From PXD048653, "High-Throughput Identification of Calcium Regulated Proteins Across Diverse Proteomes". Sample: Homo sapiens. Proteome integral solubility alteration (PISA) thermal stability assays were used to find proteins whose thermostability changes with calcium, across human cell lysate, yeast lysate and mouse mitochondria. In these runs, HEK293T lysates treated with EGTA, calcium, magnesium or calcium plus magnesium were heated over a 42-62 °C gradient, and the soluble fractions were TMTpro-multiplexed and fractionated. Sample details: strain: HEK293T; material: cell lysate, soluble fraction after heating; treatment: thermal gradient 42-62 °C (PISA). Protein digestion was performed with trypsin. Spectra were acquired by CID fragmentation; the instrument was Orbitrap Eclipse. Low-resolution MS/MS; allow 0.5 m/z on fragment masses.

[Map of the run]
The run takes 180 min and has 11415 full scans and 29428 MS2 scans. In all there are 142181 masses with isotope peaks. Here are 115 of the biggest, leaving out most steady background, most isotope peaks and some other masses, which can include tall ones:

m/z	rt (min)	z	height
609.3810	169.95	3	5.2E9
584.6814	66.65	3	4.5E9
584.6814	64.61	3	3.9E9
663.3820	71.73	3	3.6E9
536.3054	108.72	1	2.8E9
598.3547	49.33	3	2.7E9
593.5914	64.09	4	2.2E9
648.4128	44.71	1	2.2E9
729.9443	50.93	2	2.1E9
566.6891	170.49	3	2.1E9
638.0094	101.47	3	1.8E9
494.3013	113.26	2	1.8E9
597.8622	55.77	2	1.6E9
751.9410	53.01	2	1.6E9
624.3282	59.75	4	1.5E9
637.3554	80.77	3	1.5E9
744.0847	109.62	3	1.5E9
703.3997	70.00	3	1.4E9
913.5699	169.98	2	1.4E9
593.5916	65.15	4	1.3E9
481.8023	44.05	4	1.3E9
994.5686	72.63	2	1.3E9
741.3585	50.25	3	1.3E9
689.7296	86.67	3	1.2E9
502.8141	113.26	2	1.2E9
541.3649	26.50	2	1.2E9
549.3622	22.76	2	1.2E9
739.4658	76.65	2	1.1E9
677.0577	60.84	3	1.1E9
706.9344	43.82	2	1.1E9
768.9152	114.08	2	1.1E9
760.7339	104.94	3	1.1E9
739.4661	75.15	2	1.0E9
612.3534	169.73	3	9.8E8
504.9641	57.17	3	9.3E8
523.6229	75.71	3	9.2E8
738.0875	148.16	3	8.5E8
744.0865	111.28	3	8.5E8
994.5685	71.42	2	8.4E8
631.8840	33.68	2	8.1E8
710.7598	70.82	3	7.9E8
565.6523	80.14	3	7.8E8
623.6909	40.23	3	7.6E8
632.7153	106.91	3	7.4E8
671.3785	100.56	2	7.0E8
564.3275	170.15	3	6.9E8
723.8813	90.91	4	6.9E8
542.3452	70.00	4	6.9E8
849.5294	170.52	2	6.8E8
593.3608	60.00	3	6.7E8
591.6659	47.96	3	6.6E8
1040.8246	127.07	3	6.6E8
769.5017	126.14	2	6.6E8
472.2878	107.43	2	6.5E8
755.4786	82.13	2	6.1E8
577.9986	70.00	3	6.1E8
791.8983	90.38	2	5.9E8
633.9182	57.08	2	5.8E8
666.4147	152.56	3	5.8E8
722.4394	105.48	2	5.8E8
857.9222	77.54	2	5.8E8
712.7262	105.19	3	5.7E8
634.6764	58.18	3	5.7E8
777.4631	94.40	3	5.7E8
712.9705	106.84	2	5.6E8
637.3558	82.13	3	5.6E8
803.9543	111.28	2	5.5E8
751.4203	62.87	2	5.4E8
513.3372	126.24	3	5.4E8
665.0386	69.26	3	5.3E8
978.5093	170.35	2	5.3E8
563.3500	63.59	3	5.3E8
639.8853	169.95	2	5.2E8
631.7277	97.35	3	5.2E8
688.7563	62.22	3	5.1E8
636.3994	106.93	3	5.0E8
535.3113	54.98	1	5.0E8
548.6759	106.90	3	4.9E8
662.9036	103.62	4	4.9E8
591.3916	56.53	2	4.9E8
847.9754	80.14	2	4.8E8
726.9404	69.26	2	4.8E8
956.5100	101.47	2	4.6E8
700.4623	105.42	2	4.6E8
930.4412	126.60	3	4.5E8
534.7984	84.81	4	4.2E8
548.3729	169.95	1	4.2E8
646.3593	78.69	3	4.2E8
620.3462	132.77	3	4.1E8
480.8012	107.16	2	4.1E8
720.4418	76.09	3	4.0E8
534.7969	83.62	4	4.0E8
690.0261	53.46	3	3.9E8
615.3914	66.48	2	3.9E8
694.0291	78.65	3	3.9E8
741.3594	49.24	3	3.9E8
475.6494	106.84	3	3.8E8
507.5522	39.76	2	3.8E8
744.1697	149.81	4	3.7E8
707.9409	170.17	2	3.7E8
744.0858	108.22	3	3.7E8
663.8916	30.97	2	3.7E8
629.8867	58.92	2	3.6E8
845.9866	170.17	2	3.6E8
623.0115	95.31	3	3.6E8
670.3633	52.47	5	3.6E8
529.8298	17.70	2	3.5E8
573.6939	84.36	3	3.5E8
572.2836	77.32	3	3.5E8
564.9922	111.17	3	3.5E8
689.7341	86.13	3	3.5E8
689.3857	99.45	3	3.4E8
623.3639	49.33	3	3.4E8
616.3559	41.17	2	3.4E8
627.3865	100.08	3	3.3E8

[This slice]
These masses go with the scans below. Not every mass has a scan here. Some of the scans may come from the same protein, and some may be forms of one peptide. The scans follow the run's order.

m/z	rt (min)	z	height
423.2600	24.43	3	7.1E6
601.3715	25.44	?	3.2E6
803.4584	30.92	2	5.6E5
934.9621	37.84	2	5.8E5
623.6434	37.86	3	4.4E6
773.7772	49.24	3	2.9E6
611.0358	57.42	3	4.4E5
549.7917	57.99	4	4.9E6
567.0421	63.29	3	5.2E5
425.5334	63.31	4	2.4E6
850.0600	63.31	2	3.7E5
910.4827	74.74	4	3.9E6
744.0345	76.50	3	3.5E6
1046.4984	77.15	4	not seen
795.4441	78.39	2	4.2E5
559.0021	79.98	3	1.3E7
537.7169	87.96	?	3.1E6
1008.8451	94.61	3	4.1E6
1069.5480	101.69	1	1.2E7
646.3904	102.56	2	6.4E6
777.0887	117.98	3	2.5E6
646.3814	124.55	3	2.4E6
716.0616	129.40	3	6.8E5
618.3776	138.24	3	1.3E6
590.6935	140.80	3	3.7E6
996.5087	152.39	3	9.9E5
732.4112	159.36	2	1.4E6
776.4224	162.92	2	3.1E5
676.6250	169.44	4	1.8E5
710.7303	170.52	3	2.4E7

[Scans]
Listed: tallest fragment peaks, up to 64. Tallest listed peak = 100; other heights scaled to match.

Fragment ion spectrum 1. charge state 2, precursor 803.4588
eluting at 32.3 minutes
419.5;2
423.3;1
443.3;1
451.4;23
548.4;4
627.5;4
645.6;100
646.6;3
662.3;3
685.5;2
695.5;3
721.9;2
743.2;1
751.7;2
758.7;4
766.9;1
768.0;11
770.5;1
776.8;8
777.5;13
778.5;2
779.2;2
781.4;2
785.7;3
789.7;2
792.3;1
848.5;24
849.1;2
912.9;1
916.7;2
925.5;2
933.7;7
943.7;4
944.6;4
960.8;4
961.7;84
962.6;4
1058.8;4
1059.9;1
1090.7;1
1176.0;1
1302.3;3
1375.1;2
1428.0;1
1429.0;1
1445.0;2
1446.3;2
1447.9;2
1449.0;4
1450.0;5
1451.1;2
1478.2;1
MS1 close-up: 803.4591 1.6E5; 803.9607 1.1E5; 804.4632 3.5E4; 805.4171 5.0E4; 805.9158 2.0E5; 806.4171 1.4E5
Fragment annotation: 451.4 -> y1; 645.6 -> y3; 758.7 -> y4; 662.3 -> b3; 777.5 -> b4; 848.5 -> b5; 961.7 -> b6; 627.5 -> y3-H2O; 943.7 -> b6-H2O; 933.7 -> a6; 646.6 -> y3 M+1; 778.5 -> b4 M+1; 962.6 -> b6 M+1
Candidates, best first:
- [TMTpro]-NENDAIPPK[TMTpro] (0.99)

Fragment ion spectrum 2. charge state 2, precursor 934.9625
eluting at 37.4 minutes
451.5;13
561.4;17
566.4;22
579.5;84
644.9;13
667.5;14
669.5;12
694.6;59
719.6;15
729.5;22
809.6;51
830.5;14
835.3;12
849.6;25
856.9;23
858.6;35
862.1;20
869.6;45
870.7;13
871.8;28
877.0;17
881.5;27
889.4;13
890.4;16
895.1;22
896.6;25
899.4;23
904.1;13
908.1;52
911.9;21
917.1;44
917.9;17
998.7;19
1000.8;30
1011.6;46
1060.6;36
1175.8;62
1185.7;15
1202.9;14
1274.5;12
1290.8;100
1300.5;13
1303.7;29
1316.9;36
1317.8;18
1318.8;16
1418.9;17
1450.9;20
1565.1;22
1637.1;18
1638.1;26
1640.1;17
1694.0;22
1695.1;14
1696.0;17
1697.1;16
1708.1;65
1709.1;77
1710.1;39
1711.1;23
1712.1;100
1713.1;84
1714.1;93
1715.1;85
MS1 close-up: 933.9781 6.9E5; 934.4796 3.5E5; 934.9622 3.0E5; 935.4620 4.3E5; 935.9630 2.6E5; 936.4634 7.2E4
Fragment annotation: 451.5 -> y1; 579.5 -> y2; 694.6 -> y3; 809.6 -> y4; 1011.6 -> y6; 1303.7 -> y8; 1450.9 -> y9; 566.4 -> b2; 729.5 -> b3; 858.6 -> b4; 1060.6 -> b6; 1290.8 -> b8; 561.4 -> y2-H2O; 830.5 -> a4
Candidates, best first:
- [TMTpro]-NFYESDDDQK[TMTpro] (0.99)

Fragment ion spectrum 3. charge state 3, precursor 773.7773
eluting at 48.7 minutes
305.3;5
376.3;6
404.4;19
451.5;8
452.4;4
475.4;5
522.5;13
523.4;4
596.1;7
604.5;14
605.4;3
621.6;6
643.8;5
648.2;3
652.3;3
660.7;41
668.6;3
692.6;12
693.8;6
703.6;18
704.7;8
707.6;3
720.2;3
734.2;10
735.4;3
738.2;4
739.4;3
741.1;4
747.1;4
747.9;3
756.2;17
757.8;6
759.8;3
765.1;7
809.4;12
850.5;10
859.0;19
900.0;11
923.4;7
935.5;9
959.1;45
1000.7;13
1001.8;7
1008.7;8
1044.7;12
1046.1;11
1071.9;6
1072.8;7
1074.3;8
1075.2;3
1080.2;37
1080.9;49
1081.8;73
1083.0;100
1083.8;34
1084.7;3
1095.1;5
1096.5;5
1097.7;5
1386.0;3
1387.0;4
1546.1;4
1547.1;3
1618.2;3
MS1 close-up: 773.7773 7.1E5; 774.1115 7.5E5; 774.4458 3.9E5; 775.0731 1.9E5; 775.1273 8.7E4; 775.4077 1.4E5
Fragment annotation: 451.5 -> y1; 522.5 -> y2; 621.6 -> y3; 692.6 -> y4; 596.1 -> y8^2; 660.7 -> y9^2; 1546.1 -> y11; 809.4 -> y12^2; 923.4 -> y14^2; 404.4 -> b1; 475.4 -> b2; 604.5 -> b3; 703.6 -> b4; 1000.7 -> b7; 900.0 -> b14^2; 756.2 -> b11-H2O^2; 376.3 -> a1; 452.4 -> y1 M+1; 523.4 -> y2 M+1; 605.4 -> b3 M+1; 693.8 -> y4 M+1; 704.7 -> b4 M+1; 1001.8 -> b7 M+1; 1547.1 -> y11 M+1
Candidates, best first:
- [TMTpro]-VAEVAPEERENVAVAK[TMTpro] (0.99)

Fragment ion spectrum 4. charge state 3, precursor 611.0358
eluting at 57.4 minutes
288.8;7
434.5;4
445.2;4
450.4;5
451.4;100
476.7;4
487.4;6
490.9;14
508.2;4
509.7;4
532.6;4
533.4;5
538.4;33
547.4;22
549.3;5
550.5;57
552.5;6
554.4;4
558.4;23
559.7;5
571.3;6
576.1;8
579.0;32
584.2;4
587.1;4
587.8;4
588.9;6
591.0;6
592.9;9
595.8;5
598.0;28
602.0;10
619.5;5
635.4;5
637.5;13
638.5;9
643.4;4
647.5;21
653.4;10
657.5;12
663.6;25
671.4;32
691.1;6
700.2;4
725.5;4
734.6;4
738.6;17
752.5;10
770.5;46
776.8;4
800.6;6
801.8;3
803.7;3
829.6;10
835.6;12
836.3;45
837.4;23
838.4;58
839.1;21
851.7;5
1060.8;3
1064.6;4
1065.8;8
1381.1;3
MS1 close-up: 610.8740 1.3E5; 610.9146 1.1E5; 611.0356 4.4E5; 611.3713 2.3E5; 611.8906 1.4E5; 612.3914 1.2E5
Fragment annotation: 451.4 -> y1; 538.4 -> y2; 637.5 -> y3; 738.6 -> y4; 851.7 -> y5; 508.2 -> y6^2; 288.8 -> b2^2; 490.9 -> b5^2; 547.4 -> b6^2; 598.0 -> b7^2; 647.5 -> b8^2; 1381.1 -> b9; 691.1 -> b9^2; 558.4 -> b2-H2O; 671.4 -> b3-H2O; 800.6 -> b4-NH3
Candidates, best first:
- [TMTpro]-RDLQYITVSK[TMTpro] (0.99)

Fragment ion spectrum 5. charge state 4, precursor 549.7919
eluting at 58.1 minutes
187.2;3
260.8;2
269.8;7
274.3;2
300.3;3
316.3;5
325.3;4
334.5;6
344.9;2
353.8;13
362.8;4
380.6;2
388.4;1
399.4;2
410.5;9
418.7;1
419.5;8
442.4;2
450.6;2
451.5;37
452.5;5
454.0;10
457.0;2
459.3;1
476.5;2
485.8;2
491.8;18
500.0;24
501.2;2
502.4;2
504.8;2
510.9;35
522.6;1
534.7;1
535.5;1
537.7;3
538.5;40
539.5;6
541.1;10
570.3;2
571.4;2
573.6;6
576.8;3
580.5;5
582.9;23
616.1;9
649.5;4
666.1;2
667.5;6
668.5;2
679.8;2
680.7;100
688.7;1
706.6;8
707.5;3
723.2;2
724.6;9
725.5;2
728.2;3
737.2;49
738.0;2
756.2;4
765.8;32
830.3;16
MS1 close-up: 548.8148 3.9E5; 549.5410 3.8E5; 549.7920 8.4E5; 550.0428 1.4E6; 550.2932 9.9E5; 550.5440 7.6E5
Fragment annotation: 451.5 -> y1; 538.5 -> y2; 667.5 -> y3; 724.6 -> y4; 362.8 -> y4^2; 419.5 -> y5^2; 442.4 -> b1; 580.5 -> b7^2; 616.1 -> b8^2; 680.7 -> b9^2; 737.2 -> b10^2; 765.8 -> b11^2; 830.3 -> b12^2; 649.5 -> y3-H2O; 706.6 -> y4-H2O; 452.5 -> y1 M+1; 539.5 -> y2 M+1; 725.5 -> y4 M+1
Candidates, best first:
- [TMTpro]-HILEDSC[Carbamidomethyl]AELGESK[TMTpro] (0.99)

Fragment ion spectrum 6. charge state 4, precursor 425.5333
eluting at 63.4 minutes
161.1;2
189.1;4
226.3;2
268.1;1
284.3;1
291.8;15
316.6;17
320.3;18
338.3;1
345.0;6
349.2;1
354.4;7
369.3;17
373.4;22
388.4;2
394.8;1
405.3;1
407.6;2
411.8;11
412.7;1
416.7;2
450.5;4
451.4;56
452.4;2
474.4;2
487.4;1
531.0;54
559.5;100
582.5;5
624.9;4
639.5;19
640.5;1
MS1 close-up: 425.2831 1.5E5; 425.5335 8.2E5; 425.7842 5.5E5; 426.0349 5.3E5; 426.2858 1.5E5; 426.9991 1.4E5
Fragment annotation: 451.4 -> y1; 226.3 -> y1^2; 582.5 -> y2; 291.8 -> y2^2; 639.5 -> y3; 320.3 -> y3^2; 369.3 -> b1^2; 531.0 -> b4^2; 559.5 -> b5^2; 624.9 -> b6^2; 452.4 -> y1 M+1; 640.5 -> y3 M+1
Candidates, best first:
- [TMTpro]-K[TMTpro]LPIGMK[TMTpro] (0.99)

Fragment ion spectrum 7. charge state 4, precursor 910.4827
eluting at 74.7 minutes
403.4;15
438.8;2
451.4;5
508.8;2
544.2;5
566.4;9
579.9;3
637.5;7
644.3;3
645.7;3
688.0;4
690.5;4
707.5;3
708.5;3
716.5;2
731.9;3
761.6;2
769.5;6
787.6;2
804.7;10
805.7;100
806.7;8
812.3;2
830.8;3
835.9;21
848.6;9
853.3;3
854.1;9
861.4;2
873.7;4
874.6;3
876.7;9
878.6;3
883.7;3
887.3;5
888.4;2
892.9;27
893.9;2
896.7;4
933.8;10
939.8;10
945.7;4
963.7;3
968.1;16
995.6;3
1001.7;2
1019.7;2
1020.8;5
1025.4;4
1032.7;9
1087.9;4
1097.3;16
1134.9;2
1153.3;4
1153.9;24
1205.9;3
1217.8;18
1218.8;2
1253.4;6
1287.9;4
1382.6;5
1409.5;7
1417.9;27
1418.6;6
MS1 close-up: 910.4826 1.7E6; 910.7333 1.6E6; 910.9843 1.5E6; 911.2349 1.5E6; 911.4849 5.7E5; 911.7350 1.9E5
Fragment annotation: 451.4 -> y1; 566.4 -> y2; 637.5 -> y3; 805.7 -> y5; 403.4 -> y5^2; 876.7 -> y6; 963.7 -> y7; 1020.8 -> y8; 1134.9 -> y9; 1205.9 -> y10; 853.3 -> y14^2; 761.6 -> b5; 848.6 -> b6; 1087.9 -> b9; 1287.9 -> b11; 968.1 -> b15^2; 1032.7 -> b16^2; 1097.3 -> b17^2; 1153.9 -> b18^2; 1217.8 -> b19^2; 1253.4 -> b20^2; 1417.9 -> b24^2; 787.6 -> y5-H2O; 806.7 -> y5 M+1
Candidates, best first:
- [TMTpro]-VNGDASPAAAESGAK[TMTpro]EELQANGSAPAADK[TMTpro] (0.99)

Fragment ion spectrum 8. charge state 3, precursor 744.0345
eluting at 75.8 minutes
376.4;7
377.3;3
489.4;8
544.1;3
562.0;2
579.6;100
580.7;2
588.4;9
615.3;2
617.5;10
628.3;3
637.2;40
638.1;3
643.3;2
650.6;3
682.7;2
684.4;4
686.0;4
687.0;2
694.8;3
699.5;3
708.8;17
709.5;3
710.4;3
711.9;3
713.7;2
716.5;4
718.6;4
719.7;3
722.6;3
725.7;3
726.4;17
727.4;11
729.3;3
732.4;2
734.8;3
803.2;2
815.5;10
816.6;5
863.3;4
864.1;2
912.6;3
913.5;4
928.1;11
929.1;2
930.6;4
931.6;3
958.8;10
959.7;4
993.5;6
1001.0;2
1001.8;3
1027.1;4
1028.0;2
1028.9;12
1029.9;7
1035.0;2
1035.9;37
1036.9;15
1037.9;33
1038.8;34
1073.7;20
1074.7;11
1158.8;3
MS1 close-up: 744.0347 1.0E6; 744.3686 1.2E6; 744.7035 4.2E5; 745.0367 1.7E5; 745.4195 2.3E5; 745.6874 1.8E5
Fragment annotation: 815.5 -> y6; 579.6 -> y9^2; 637.2 -> y10^2; 928.1 -> y15^2; 376.4 -> b1; 489.4 -> b2; 617.5 -> b3; 958.8 -> b6; 1073.7 -> b7; 708.8 -> b10^2; 1028.9 -> b15^2; 913.5 -> y7-NH3; 816.6 -> y6 M+1; 959.7 -> b6 M+1; 1074.7 -> b7 M+1
Candidates, best first:
- [TMTpro]-AIQEPDDARDYFQMAR (0.99)

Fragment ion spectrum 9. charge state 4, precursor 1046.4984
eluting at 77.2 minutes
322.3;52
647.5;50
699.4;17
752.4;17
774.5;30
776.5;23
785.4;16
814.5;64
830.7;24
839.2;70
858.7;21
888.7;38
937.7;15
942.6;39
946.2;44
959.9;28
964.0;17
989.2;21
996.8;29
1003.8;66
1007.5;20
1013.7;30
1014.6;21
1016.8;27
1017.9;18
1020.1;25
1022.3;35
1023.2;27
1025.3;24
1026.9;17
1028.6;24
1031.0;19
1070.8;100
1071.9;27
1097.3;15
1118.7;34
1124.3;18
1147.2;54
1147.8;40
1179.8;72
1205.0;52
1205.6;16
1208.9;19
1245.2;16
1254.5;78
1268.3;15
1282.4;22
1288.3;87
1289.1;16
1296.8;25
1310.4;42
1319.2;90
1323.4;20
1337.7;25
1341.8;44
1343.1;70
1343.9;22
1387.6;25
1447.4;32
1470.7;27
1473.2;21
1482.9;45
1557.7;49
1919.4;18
Fragment annotation: 322.3 -> y2; 647.5 -> y5; 776.5 -> y6; 1208.9 -> y7; 1003.8 -> y15^2; 1147.2 -> y18^2; 1205.0 -> y19^2; 1254.5 -> y20^2; 1387.6 -> y22^2; 1557.7 -> y25^2; 699.4 -> b3; 814.5 -> b4; 942.6 -> b5; 1070.8 -> b6; 774.5 -> b10^2; 839.2 -> b11^2; 888.7 -> b12^2; 946.2 -> b13^2; 996.8 -> b14^2; 1179.8 -> b26^3; 1288.3 -> b29^3; 1031.0 -> b15-H2O^2; 1124.3 -> b17-H2O^2 or y27^3; 1296.8 -> b8 or b21-H2O^2; 1071.9 -> b6 M+1
Candidates, best first:
- [TMTpro]-YC[Carbamidomethyl]ADQQPENHEVDTSVSGAGC[Carbamidomethyl]TTYK[TMTpro]EPLDFR (0.99)

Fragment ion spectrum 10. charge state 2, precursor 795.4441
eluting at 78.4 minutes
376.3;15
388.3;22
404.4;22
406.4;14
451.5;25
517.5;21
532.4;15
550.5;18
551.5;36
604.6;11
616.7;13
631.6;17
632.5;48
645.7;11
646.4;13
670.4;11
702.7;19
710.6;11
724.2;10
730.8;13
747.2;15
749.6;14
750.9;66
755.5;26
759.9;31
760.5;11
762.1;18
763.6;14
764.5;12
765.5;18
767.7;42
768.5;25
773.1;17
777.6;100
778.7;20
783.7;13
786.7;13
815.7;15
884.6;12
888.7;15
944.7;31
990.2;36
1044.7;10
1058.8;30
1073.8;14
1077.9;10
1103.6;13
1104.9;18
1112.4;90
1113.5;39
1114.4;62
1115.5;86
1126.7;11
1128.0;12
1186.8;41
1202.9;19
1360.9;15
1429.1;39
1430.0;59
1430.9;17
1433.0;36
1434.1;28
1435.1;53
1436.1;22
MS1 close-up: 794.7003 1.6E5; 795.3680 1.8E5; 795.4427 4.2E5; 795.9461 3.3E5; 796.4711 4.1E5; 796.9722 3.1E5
Fragment annotation: 388.3 -> y4; 517.5 -> y5; 646.4 -> y6; 888.7 -> y8; 1058.8 -> y10; 1186.8 -> y11; 404.4 -> b1; 532.4 -> b2; 702.7 -> b4; 815.7 -> b5; 944.7 -> b6; 1073.8 -> b7; 376.3 -> a1; 786.7 -> precursor-H2O^2
Candidates, best first:
- [TMTpro]-VQGLLEEEAAAR (0.90)

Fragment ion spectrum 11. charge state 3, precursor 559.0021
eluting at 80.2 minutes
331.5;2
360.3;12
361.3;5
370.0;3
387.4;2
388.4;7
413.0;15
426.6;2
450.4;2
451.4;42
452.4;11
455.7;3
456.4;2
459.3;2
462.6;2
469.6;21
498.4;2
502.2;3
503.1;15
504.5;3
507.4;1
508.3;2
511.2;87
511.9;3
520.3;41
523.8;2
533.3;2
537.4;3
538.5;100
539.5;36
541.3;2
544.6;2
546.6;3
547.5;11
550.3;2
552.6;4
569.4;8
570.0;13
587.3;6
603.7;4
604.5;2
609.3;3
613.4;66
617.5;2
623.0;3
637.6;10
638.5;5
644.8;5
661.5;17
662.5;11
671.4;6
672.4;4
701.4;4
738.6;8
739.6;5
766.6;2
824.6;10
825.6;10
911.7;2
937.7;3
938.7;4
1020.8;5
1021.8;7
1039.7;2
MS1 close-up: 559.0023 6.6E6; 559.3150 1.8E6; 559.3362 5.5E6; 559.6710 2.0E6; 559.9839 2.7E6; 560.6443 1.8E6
Against scan 4, the neutral mass is about 156.10 Da lighter. Shared peaks include scan 4's y1, y2, y3 and y4. Moved by the same mass, divided by the ion's charge: that scan's b5^2 to 413.0 (b4^2 here), b6^2 to 469.6 (b5^2 here), b7^2 to 520.3 (b6^2 here), b8^2 to 569.4 (b7^2 here).
Fragment annotation: 451.4 -> y1; 538.5 -> y2; 637.6 -> y3; 738.6 -> y4; 370.0 -> y4^2; 661.5 -> b3; 824.6 -> b4; 413.0 -> b4^2; 937.7 -> b5; 469.6 -> b5^2; 520.3 -> b6^2; 569.4 -> b7^2; 511.2 -> b6-H2O^2; 452.4 -> y1 M+1; 539.5 -> y2 M+1; 638.5 -> y3 M+1
Candidates, best first:
- [TMTpro]-DLQYITVSK[TMTpro] (0.99)

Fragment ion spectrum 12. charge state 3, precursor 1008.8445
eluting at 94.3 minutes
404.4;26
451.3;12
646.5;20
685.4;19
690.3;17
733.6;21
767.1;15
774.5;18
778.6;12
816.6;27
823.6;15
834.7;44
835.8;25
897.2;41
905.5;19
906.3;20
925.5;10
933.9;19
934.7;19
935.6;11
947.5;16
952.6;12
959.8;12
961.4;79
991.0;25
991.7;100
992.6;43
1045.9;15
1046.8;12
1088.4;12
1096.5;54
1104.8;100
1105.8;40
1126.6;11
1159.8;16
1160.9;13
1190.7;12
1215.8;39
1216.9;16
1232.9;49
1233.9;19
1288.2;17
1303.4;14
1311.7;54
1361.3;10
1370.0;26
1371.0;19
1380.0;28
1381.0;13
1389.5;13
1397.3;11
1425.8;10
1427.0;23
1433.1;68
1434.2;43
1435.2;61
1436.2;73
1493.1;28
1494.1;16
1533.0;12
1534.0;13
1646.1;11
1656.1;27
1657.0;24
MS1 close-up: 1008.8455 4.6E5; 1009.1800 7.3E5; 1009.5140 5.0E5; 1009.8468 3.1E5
Fragment annotation: 451.3 -> y1; 774.5 -> y3; 934.7 -> y4; 991.7 -> y5; 1104.8 -> y6; 1232.9 -> y7; 1370.0 -> y8; 1533.0 -> y9; 767.1 -> y9^2; 1646.1 -> y10; 823.6 -> y10^2; 933.9 -> y12^2; 1096.5 -> y15^2; 404.4 -> b1; 646.5 -> b3; 733.6 -> b4; 834.7 -> b5; 1045.9 -> b7; 1159.8 -> b8; 1380.0 -> b10; 1493.1 -> b11; 1656.1 -> b12; 897.2 -> b13^2; 961.4 -> b14^2; 1215.8 -> y7-NH3; 816.6 -> b5-H2O; 835.8 -> b5 M+1; 935.6 -> y4 M+1; 992.6 -> y5 M+1; 1046.8 -> b7 M+1; 1105.8 -> y6 M+1; 1160.9 -> b8 M+1; 1233.9 -> y7 M+1; 1371.0 -> y8 M+1; 1381.0 -> b10 M+1; 1494.1 -> b11 M+1; 1534.0 -> y9 M+1; 1657.0 -> b12 M+1
Candidates, best first:
- [TMTpro]-VLESTPNNGYLYHQIGC[Carbamidomethyl]C[Carbamidomethyl]YK[TMTpro] (0.99)

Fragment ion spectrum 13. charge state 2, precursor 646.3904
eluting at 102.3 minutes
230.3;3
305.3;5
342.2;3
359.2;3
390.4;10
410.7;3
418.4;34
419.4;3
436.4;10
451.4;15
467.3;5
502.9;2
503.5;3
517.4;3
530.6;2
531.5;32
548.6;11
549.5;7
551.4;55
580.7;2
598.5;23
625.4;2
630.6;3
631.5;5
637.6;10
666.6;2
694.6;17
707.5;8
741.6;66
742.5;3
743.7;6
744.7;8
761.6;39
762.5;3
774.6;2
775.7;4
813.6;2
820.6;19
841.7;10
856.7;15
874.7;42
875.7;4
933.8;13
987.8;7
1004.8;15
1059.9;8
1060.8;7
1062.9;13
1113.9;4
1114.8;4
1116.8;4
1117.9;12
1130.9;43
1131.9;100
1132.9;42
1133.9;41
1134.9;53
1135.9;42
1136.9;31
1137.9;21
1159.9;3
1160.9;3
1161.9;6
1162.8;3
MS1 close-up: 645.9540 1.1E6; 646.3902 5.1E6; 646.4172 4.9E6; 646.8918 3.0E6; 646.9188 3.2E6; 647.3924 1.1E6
Fragment annotation: 517.4 -> y4; 630.6 -> y5; 874.7 -> y7; 418.4 -> b1; 775.7 -> b4; 1004.8 -> b6; 1117.9 -> b7; 856.7 -> y7-H2O; 987.8 -> b6-NH3; 390.4 -> a1; 637.6 -> precursor-H2O^2; 419.4 -> b1 M+1
Candidates, best first:
- [TMTpro]-LPM[Oxidation]LQTLR (0.55)
- anything else (0.45)

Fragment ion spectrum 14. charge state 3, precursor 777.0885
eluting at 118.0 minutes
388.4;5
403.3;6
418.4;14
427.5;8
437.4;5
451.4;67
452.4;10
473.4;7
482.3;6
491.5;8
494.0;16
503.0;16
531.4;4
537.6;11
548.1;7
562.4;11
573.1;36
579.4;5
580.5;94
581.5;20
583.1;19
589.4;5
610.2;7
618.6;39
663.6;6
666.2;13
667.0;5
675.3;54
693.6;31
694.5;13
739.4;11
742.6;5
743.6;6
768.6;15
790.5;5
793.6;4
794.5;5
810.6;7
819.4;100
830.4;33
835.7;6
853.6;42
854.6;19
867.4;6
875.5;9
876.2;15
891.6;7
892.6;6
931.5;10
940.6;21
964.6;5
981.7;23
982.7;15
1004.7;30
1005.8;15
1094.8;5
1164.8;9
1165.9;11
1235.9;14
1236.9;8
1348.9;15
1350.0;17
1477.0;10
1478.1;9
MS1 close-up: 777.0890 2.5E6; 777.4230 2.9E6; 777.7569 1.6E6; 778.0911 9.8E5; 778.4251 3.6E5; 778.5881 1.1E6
Fragment annotation: 451.4 -> y1; 580.5 -> y2; 693.6 -> y3; 853.6 -> y4; 427.5 -> y4^2; 981.7 -> y5; 491.5 -> y5^2; 1094.8 -> y6; 548.1 -> y6^2; 1165.9 -> y7; 663.6 -> y8^2; 418.4 -> b1; 589.4 -> b3; 790.5 -> b6; 891.6 -> b7; 1004.7 -> b8; 503.0 -> b8^2; 1164.8 -> b9; 583.1 -> b9^2; 1235.9 -> b10; 618.6 -> b10^2; 1348.9 -> b11; 675.3 -> b11^2; 1477.0 -> b12; 819.4 -> b13^2; 875.5 -> b14^2; 562.4 -> y2-H2O; 835.7 -> y4-H2O; 964.6 -> y5-NH3; 494.0 -> b8-H2O^2; 666.2 -> b11-H2O^2; 452.4 -> y1 M+1; 581.5 -> y2 M+1; 694.5 -> y3 M+1; 854.6 -> y4 M+1; 982.7 -> y5 M+1; 1005.8 -> b8 M+1; 1236.9 -> b10 M+1; 1478.1 -> b12 M+1
Candidates, best first:
- [TMTpro]-IGNGGSTLC[Carbamidomethyl]ALQC[Carbamidomethyl]LEK[TMTpro] (0.99)

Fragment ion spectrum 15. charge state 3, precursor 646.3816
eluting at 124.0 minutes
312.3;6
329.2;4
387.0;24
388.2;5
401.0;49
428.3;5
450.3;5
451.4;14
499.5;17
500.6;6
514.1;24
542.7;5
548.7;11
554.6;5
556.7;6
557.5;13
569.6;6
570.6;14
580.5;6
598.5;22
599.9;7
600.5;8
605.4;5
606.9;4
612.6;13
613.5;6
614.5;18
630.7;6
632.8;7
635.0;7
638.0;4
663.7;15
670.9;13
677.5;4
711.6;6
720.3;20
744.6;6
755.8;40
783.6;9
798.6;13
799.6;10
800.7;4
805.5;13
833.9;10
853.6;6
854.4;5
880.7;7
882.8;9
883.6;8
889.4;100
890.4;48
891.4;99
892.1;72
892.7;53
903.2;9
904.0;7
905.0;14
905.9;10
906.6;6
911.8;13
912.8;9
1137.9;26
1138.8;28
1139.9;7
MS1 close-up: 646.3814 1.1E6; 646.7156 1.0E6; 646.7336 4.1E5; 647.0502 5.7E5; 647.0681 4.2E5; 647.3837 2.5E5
Fragment annotation: 428.3 -> y4; 499.5 -> y5; 612.6 -> y6; 798.6 -> y7; 911.8 -> y8; 1137.9 -> y10; 569.6 -> y10^2; 800.7 -> b4; 401.0 -> b4^2; 514.1 -> b6^2; 1139.9 -> b7; 570.6 -> b7^2; 663.7 -> b8^2; 720.3 -> b9^2; 755.8 -> b10^2; 833.9 -> b12^2; 557.5 -> b2-NH3; 783.6 -> b4-NH3; 880.7 -> b5-NH3; 500.6 -> y5 M+1; 613.5 -> y6 M+1; 912.8 -> y8 M+1
Candidates, best first:
- [TMTpro]-RIPEPELWLAVGPR (0.99)

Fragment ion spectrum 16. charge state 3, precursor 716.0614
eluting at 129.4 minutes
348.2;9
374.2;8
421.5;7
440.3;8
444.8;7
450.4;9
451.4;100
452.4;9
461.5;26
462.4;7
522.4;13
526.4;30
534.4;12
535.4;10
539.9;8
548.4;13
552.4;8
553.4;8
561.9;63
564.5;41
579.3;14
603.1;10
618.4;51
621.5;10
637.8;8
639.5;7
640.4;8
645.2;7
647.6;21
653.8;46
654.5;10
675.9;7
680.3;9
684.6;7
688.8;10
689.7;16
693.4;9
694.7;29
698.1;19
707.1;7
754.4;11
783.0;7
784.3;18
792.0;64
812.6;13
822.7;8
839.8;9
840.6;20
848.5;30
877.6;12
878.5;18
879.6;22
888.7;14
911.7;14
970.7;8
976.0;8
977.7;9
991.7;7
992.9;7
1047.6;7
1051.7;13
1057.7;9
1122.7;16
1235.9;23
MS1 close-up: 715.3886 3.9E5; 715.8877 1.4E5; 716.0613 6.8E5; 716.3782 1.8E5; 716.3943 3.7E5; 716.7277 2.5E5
Fragment annotation: 451.4 -> y1; 564.5 -> y2; 840.6 -> y4; 911.7 -> y5; 548.4 -> y7^2; 621.5 -> b3; 888.7 -> b6; 1051.7 -> b7; 526.4 -> b7^2; 1122.7 -> b8; 561.9 -> b8^2; 1235.9 -> b9; 618.4 -> b9^2; 653.8 -> b10^2; 792.0 -> b12^2; 848.5 -> b13^2; 822.7 -> y4-H2O; 783.0 -> b12-H2O^2; 839.8 -> b13-H2O^2; 452.4 -> y1 M+1
Candidates, best first:
- [TMTpro]-SNDPVAYALAEM[Oxidation]LK[TMTpro] (0.99)

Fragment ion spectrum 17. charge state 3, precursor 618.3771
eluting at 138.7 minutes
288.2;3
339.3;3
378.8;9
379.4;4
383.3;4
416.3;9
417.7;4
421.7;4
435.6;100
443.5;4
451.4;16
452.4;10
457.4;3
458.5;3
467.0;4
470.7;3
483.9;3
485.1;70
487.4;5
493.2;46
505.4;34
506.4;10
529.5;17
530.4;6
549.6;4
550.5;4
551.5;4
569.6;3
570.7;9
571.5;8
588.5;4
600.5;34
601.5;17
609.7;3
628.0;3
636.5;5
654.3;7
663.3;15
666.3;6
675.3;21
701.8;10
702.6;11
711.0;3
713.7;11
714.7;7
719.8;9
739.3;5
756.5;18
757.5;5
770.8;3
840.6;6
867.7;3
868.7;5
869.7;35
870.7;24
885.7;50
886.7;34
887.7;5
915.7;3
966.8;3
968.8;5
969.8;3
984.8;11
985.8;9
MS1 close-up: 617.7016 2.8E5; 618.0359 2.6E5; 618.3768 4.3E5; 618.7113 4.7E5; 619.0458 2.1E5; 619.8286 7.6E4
Fragment annotation: 288.2 -> y2; 416.3 -> y3; 529.5 -> y4; 600.5 -> y5; 713.7 -> y6; 885.7 -> y8; 443.5 -> y8^2; 984.8 -> y9; 493.2 -> y9^2; 549.6 -> y10^2; 675.3 -> y13^2; 505.4 -> b2; 756.5 -> b5; 869.7 -> b6; 435.6 -> b6^2; 968.8 -> b7; 485.1 -> b7^2; 663.3 -> b11^2; 719.8 -> b12^2; 487.4 -> b2-H2O; 506.4 -> b2 M+1; 530.4 -> y4 M+1; 601.5 -> y5 M+1; 714.7 -> y6 M+1; 757.5 -> b5 M+1; 870.7 -> b6 M+1; 886.7 -> y8 M+1; 969.8 -> b7 M+1
Candidates, best first:
- [TMTpro]-SIPPGLVN[Deamidated]GLALQLR (0.95)

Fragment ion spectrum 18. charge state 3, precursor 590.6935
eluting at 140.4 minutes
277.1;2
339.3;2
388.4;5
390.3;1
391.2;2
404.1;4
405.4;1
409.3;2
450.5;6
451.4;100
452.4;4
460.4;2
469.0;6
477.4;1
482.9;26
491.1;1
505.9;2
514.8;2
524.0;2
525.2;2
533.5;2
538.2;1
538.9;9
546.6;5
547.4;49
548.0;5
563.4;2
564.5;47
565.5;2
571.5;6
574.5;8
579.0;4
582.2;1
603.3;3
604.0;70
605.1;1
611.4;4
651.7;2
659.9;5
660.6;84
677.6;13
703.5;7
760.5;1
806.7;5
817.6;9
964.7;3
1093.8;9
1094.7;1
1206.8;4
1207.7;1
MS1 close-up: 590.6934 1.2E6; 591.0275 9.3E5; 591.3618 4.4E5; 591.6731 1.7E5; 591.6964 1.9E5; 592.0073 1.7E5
Fragment annotation: 451.4 -> y1; 564.5 -> y2; 677.6 -> y3; 806.7 -> y4; 404.1 -> y4^2; 574.5 -> b3; 703.5 -> b4; 817.6 -> b5; 409.3 -> b5^2; 964.7 -> b6; 482.9 -> b6^2; 1093.8 -> b7; 547.4 -> b7^2; 1206.8 -> b8; 604.0 -> b8^2; 660.6 -> b9^2; 452.4 -> y1 M+1; 565.5 -> y2 M+1; 1094.7 -> b7 M+1; 1207.7 -> b8 M+1
Candidates, best first:
- [TMTpro]-VGIENFELLK[TMTpro] (0.99)

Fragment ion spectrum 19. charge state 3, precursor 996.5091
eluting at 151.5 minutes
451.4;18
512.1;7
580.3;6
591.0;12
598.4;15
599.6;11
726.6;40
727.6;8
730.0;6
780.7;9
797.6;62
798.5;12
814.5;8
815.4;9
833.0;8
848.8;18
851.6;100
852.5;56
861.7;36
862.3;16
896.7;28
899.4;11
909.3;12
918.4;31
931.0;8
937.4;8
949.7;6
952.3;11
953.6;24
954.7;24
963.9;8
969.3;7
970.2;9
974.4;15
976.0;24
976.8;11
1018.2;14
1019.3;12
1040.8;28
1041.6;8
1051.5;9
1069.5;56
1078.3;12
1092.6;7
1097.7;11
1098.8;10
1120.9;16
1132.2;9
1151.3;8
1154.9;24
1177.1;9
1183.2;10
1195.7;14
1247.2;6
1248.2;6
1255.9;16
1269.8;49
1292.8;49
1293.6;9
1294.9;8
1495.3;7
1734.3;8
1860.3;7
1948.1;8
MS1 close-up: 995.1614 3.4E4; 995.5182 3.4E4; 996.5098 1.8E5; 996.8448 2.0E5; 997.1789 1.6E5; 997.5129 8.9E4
Fragment annotation: 451.4 -> y1; 598.4 -> y2; 726.6 -> y3; 797.6 -> y4; 896.7 -> y5; 953.6 -> y6; 1040.8 -> y7; 848.8 -> y13^2; 1069.5 -> y18^2; 851.6 -> b5; 833.0 -> b13^2; 861.7 -> b14^2; 918.4 -> b15^2; 1948.1 -> b16; 1018.2 -> b17^2; 1195.7 -> b21^2; 909.3 -> b15-H2O^2; 1092.6 -> a8; 780.7 -> b4 or y4-NH3; 1292.8 -> b10 or y22^2; 727.6 -> y3 M+1; 798.5 -> y4 M+1; 852.5 -> b5 M+1
Candidates, best first:
- [TMTpro]-VSC[Carbamidomethyl]EAPGDGDPFQGLLSGVAQM[Oxidation]K[TMTpro] (0.99)

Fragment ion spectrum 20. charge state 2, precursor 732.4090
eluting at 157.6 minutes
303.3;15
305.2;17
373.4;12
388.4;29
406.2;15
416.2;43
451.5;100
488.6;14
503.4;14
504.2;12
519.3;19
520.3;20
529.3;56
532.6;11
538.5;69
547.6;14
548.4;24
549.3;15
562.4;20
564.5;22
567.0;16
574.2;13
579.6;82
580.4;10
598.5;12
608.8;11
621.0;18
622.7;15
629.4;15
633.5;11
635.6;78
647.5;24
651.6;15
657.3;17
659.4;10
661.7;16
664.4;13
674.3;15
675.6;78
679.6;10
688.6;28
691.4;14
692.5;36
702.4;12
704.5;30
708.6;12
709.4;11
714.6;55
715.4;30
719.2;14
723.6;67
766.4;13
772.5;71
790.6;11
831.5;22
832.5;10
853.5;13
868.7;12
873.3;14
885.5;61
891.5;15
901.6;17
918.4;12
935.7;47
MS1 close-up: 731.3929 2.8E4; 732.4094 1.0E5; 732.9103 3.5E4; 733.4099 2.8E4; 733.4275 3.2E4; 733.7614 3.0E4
Fragment annotation: none
Candidates, best first: not identified

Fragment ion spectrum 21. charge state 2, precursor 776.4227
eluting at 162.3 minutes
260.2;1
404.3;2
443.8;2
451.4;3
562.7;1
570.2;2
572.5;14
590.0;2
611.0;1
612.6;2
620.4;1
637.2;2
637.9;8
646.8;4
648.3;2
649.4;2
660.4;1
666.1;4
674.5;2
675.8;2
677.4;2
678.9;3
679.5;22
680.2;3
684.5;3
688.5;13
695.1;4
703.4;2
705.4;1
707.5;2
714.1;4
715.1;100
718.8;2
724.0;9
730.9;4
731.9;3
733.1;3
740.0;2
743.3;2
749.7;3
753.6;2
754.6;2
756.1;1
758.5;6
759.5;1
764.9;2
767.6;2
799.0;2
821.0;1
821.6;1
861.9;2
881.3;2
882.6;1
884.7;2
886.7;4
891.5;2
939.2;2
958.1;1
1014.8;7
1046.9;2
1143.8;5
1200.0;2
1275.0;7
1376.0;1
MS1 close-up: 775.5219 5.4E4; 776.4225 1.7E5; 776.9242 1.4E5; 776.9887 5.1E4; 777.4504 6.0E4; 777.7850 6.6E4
Fragment annotation: 886.7 -> b5; 1014.8 -> b6; 1143.8 -> b7; 1275.0 -> b8; 767.6 -> precursor-H2O^2
Candidates, best first:
- [TMTpro]-VQQLLQEMTAS (0.90)

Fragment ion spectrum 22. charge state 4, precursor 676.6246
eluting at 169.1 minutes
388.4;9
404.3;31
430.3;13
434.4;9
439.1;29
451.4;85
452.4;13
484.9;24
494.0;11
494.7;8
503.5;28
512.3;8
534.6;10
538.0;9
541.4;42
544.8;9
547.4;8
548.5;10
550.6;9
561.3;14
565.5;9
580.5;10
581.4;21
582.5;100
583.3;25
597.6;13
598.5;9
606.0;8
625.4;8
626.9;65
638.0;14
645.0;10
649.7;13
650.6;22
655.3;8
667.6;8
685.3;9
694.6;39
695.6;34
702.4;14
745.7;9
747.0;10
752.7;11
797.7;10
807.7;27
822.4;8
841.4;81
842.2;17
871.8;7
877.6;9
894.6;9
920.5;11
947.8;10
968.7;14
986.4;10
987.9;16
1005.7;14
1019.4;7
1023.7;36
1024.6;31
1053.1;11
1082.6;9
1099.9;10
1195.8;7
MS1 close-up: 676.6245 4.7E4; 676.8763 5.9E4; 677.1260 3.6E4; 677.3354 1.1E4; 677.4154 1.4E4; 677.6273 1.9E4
Fragment annotation: 451.4 -> y1; 582.5 -> y2; 695.6 -> y3; 685.3 -> y10^2; 841.4 -> y13^2; 581.4 -> b2; 694.6 -> b3; 807.7 -> b4; 894.6 -> b5; 1023.7 -> b6; 434.4 -> y1-NH3; 877.6 -> y5-H2O or b5-NH3; 583.3 -> y2 M+1
Candidates, best first:
- [TMTpro]-FELLSEPQSGDLTSVTLMK[TMTpro] (0.99)

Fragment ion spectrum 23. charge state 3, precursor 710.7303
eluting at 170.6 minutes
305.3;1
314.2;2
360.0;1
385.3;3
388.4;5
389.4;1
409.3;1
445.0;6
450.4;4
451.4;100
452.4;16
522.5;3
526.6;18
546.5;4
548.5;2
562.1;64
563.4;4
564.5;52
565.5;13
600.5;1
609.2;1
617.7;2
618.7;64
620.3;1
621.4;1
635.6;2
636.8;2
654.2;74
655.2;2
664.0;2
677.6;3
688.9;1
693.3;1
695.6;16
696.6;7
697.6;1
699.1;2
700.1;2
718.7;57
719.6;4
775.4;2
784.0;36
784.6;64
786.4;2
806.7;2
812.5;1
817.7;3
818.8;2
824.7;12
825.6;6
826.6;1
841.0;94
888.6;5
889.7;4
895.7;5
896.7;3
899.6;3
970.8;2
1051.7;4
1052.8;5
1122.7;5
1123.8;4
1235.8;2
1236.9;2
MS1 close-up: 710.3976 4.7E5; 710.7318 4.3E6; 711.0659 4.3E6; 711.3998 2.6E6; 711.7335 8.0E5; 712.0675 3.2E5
Compared with scan 16, the neutral mass is about 15.99 Da lighter. Recurring here: scan 16's b7^2, b8, b8^2, b9, b9^2, b10^2, y1 and y2. Shifted by that mass, divided by the ion's charge: scan 16's b12^2 to 784.0, y4 to 824.7, y5 to 895.7.
Fragment annotation: 451.4 -> y1; 564.5 -> y2; 695.6 -> y3; 824.7 -> y4; 895.7 -> y5; 817.7 -> b5; 888.6 -> b6; 1051.7 -> b7; 526.6 -> b7^2; 1122.7 -> b8; 562.1 -> b8^2; 1235.8 -> b9; 618.7 -> b9^2; 654.2 -> b10^2; 718.7 -> b11^2; 784.0 -> b12^2; 546.5 -> y2-H2O; 677.6 -> y3-H2O; 806.7 -> y4-H2O; 452.4 -> y1 M+1; 565.5 -> y2 M+1; 696.6 -> y3 M+1; 825.6 -> y4 M+1; 889.7 -> b6 M+1; 896.7 -> y5 M+1; 1123.8 -> b8 M+1
Candidates, best first:
- [TMTpro]-SNDPVAYALAEMLK[TMTpro] (0.99)

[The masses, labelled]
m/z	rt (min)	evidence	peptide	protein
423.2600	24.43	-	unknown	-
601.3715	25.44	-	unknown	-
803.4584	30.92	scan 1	[TMTpro]-NENDAIPPK[TMTpro]	AFDN
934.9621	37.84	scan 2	[TMTpro]-NFYESDDDQK[TMTpro]	AP3B1
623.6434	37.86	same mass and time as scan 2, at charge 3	[TMTpro]-NFYESDDDQK[TMTpro]	AP3B1
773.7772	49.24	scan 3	[TMTpro]-VAEVAPEERENVAVAK[TMTpro]	SDE2
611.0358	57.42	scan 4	[TMTpro]-RDLQYITVSK[TMTpro]	AFDN
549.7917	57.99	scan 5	[TMTpro]-HILEDSC[Carbamidomethyl]AELGESK[TMTpro]	SDE2
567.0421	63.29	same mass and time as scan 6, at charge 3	[TMTpro]-K[TMTpro]LPIGMK[TMTpro]	AP3B1
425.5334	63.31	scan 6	[TMTpro]-K[TMTpro]LPIGMK[TMTpro]	AP3B1
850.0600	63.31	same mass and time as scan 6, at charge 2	[TMTpro]-K[TMTpro]LPIGMK[TMTpro]	AP3B1
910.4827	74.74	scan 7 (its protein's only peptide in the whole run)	[TMTpro]-VNGDASPAAAESGAK[TMTpro]EELQANGSAPAADK[TMTpro]	MARCKS (rests on one peptide)
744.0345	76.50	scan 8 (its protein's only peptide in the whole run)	[TMTpro]-AIQEPDDARDYFQMAR	TTK (rests on one peptide)
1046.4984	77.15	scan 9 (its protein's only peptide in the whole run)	[TMTpro]-YC[Carbamidomethyl]ADQQPENHEVDTSVSGAGC[Carbamidomethyl]TTYK[TMTpro]EPLDFR	RIMOC1 (rests on one peptide)
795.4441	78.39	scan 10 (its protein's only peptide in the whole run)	[TMTpro]-VQGLLEEEAAAR	SAMD1 (rests on one peptide)
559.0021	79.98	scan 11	[TMTpro]-DLQYITVSK[TMTpro]	AFDN
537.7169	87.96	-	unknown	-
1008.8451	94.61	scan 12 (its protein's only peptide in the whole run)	[TMTpro]-VLESTPNNGYLYHQIGC[Carbamidomethyl]C[Carbamidomethyl]YK[TMTpro]	IFIT3 (rests on one peptide)
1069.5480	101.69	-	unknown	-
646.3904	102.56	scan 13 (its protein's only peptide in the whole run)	[TMTpro]-LPM[Oxidation]LQTLR (uncertain)	TLR9, if the peptide is right (rests on one peptide)
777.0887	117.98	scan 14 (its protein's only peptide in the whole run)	[TMTpro]-IGNGGSTLC[Carbamidomethyl]ALQC[Carbamidomethyl]LEK[TMTpro]	FPGT (or a close relative) (rests on one peptide)
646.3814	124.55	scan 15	[TMTpro]-RIPEPELWLAVGPR	FCSK
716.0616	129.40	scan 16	[TMTpro]-SNDPVAYALAEM[Oxidation]LK[TMTpro]	TMOD1
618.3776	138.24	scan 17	[TMTpro]-SIPPGLVN[Deamidated]GLALQLR	BID
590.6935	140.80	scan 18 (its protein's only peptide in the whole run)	[TMTpro]-VGIENFELLK[TMTpro]	RPS6KA5 (rests on one peptide)
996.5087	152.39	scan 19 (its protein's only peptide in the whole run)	[TMTpro]-VSC[Carbamidomethyl]EAPGDGDPFQGLLSGVAQM[Oxidation]K[TMTpro]	GON7 (rests on one peptide)
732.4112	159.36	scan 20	unknown	-
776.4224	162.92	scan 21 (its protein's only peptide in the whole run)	[TMTpro]-VQQLLQEMTAS	IRAK4 (rests on one peptide)
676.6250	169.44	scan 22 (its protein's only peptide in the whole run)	[TMTpro]-FELLSEPQSGDLTSVTLMK[TMTpro]	WDR55 (rests on one peptide)
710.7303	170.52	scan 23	[TMTpro]-SNDPVAYALAEMLK[TMTpro]	TMOD1

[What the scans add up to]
- Scans 1, 4 and 11: 3 peptides of Afadin (AFDN, P55196). These scans cover residues 130-138 and 1493-1502 of its 1824 residues.
- Scans 2 and 6: 2 peptides of AP-3 complex subunit beta-1 (AP3B1, O00203). These scans cover residues 272-281 and 923-929 of its 1094 residues.
- Scans 3 and 5: 2 peptides of Splicing regulator SDE2 (SDE2, Q6IQ49). These scans cover residues 292-305 and 354-369 of its 451 residues.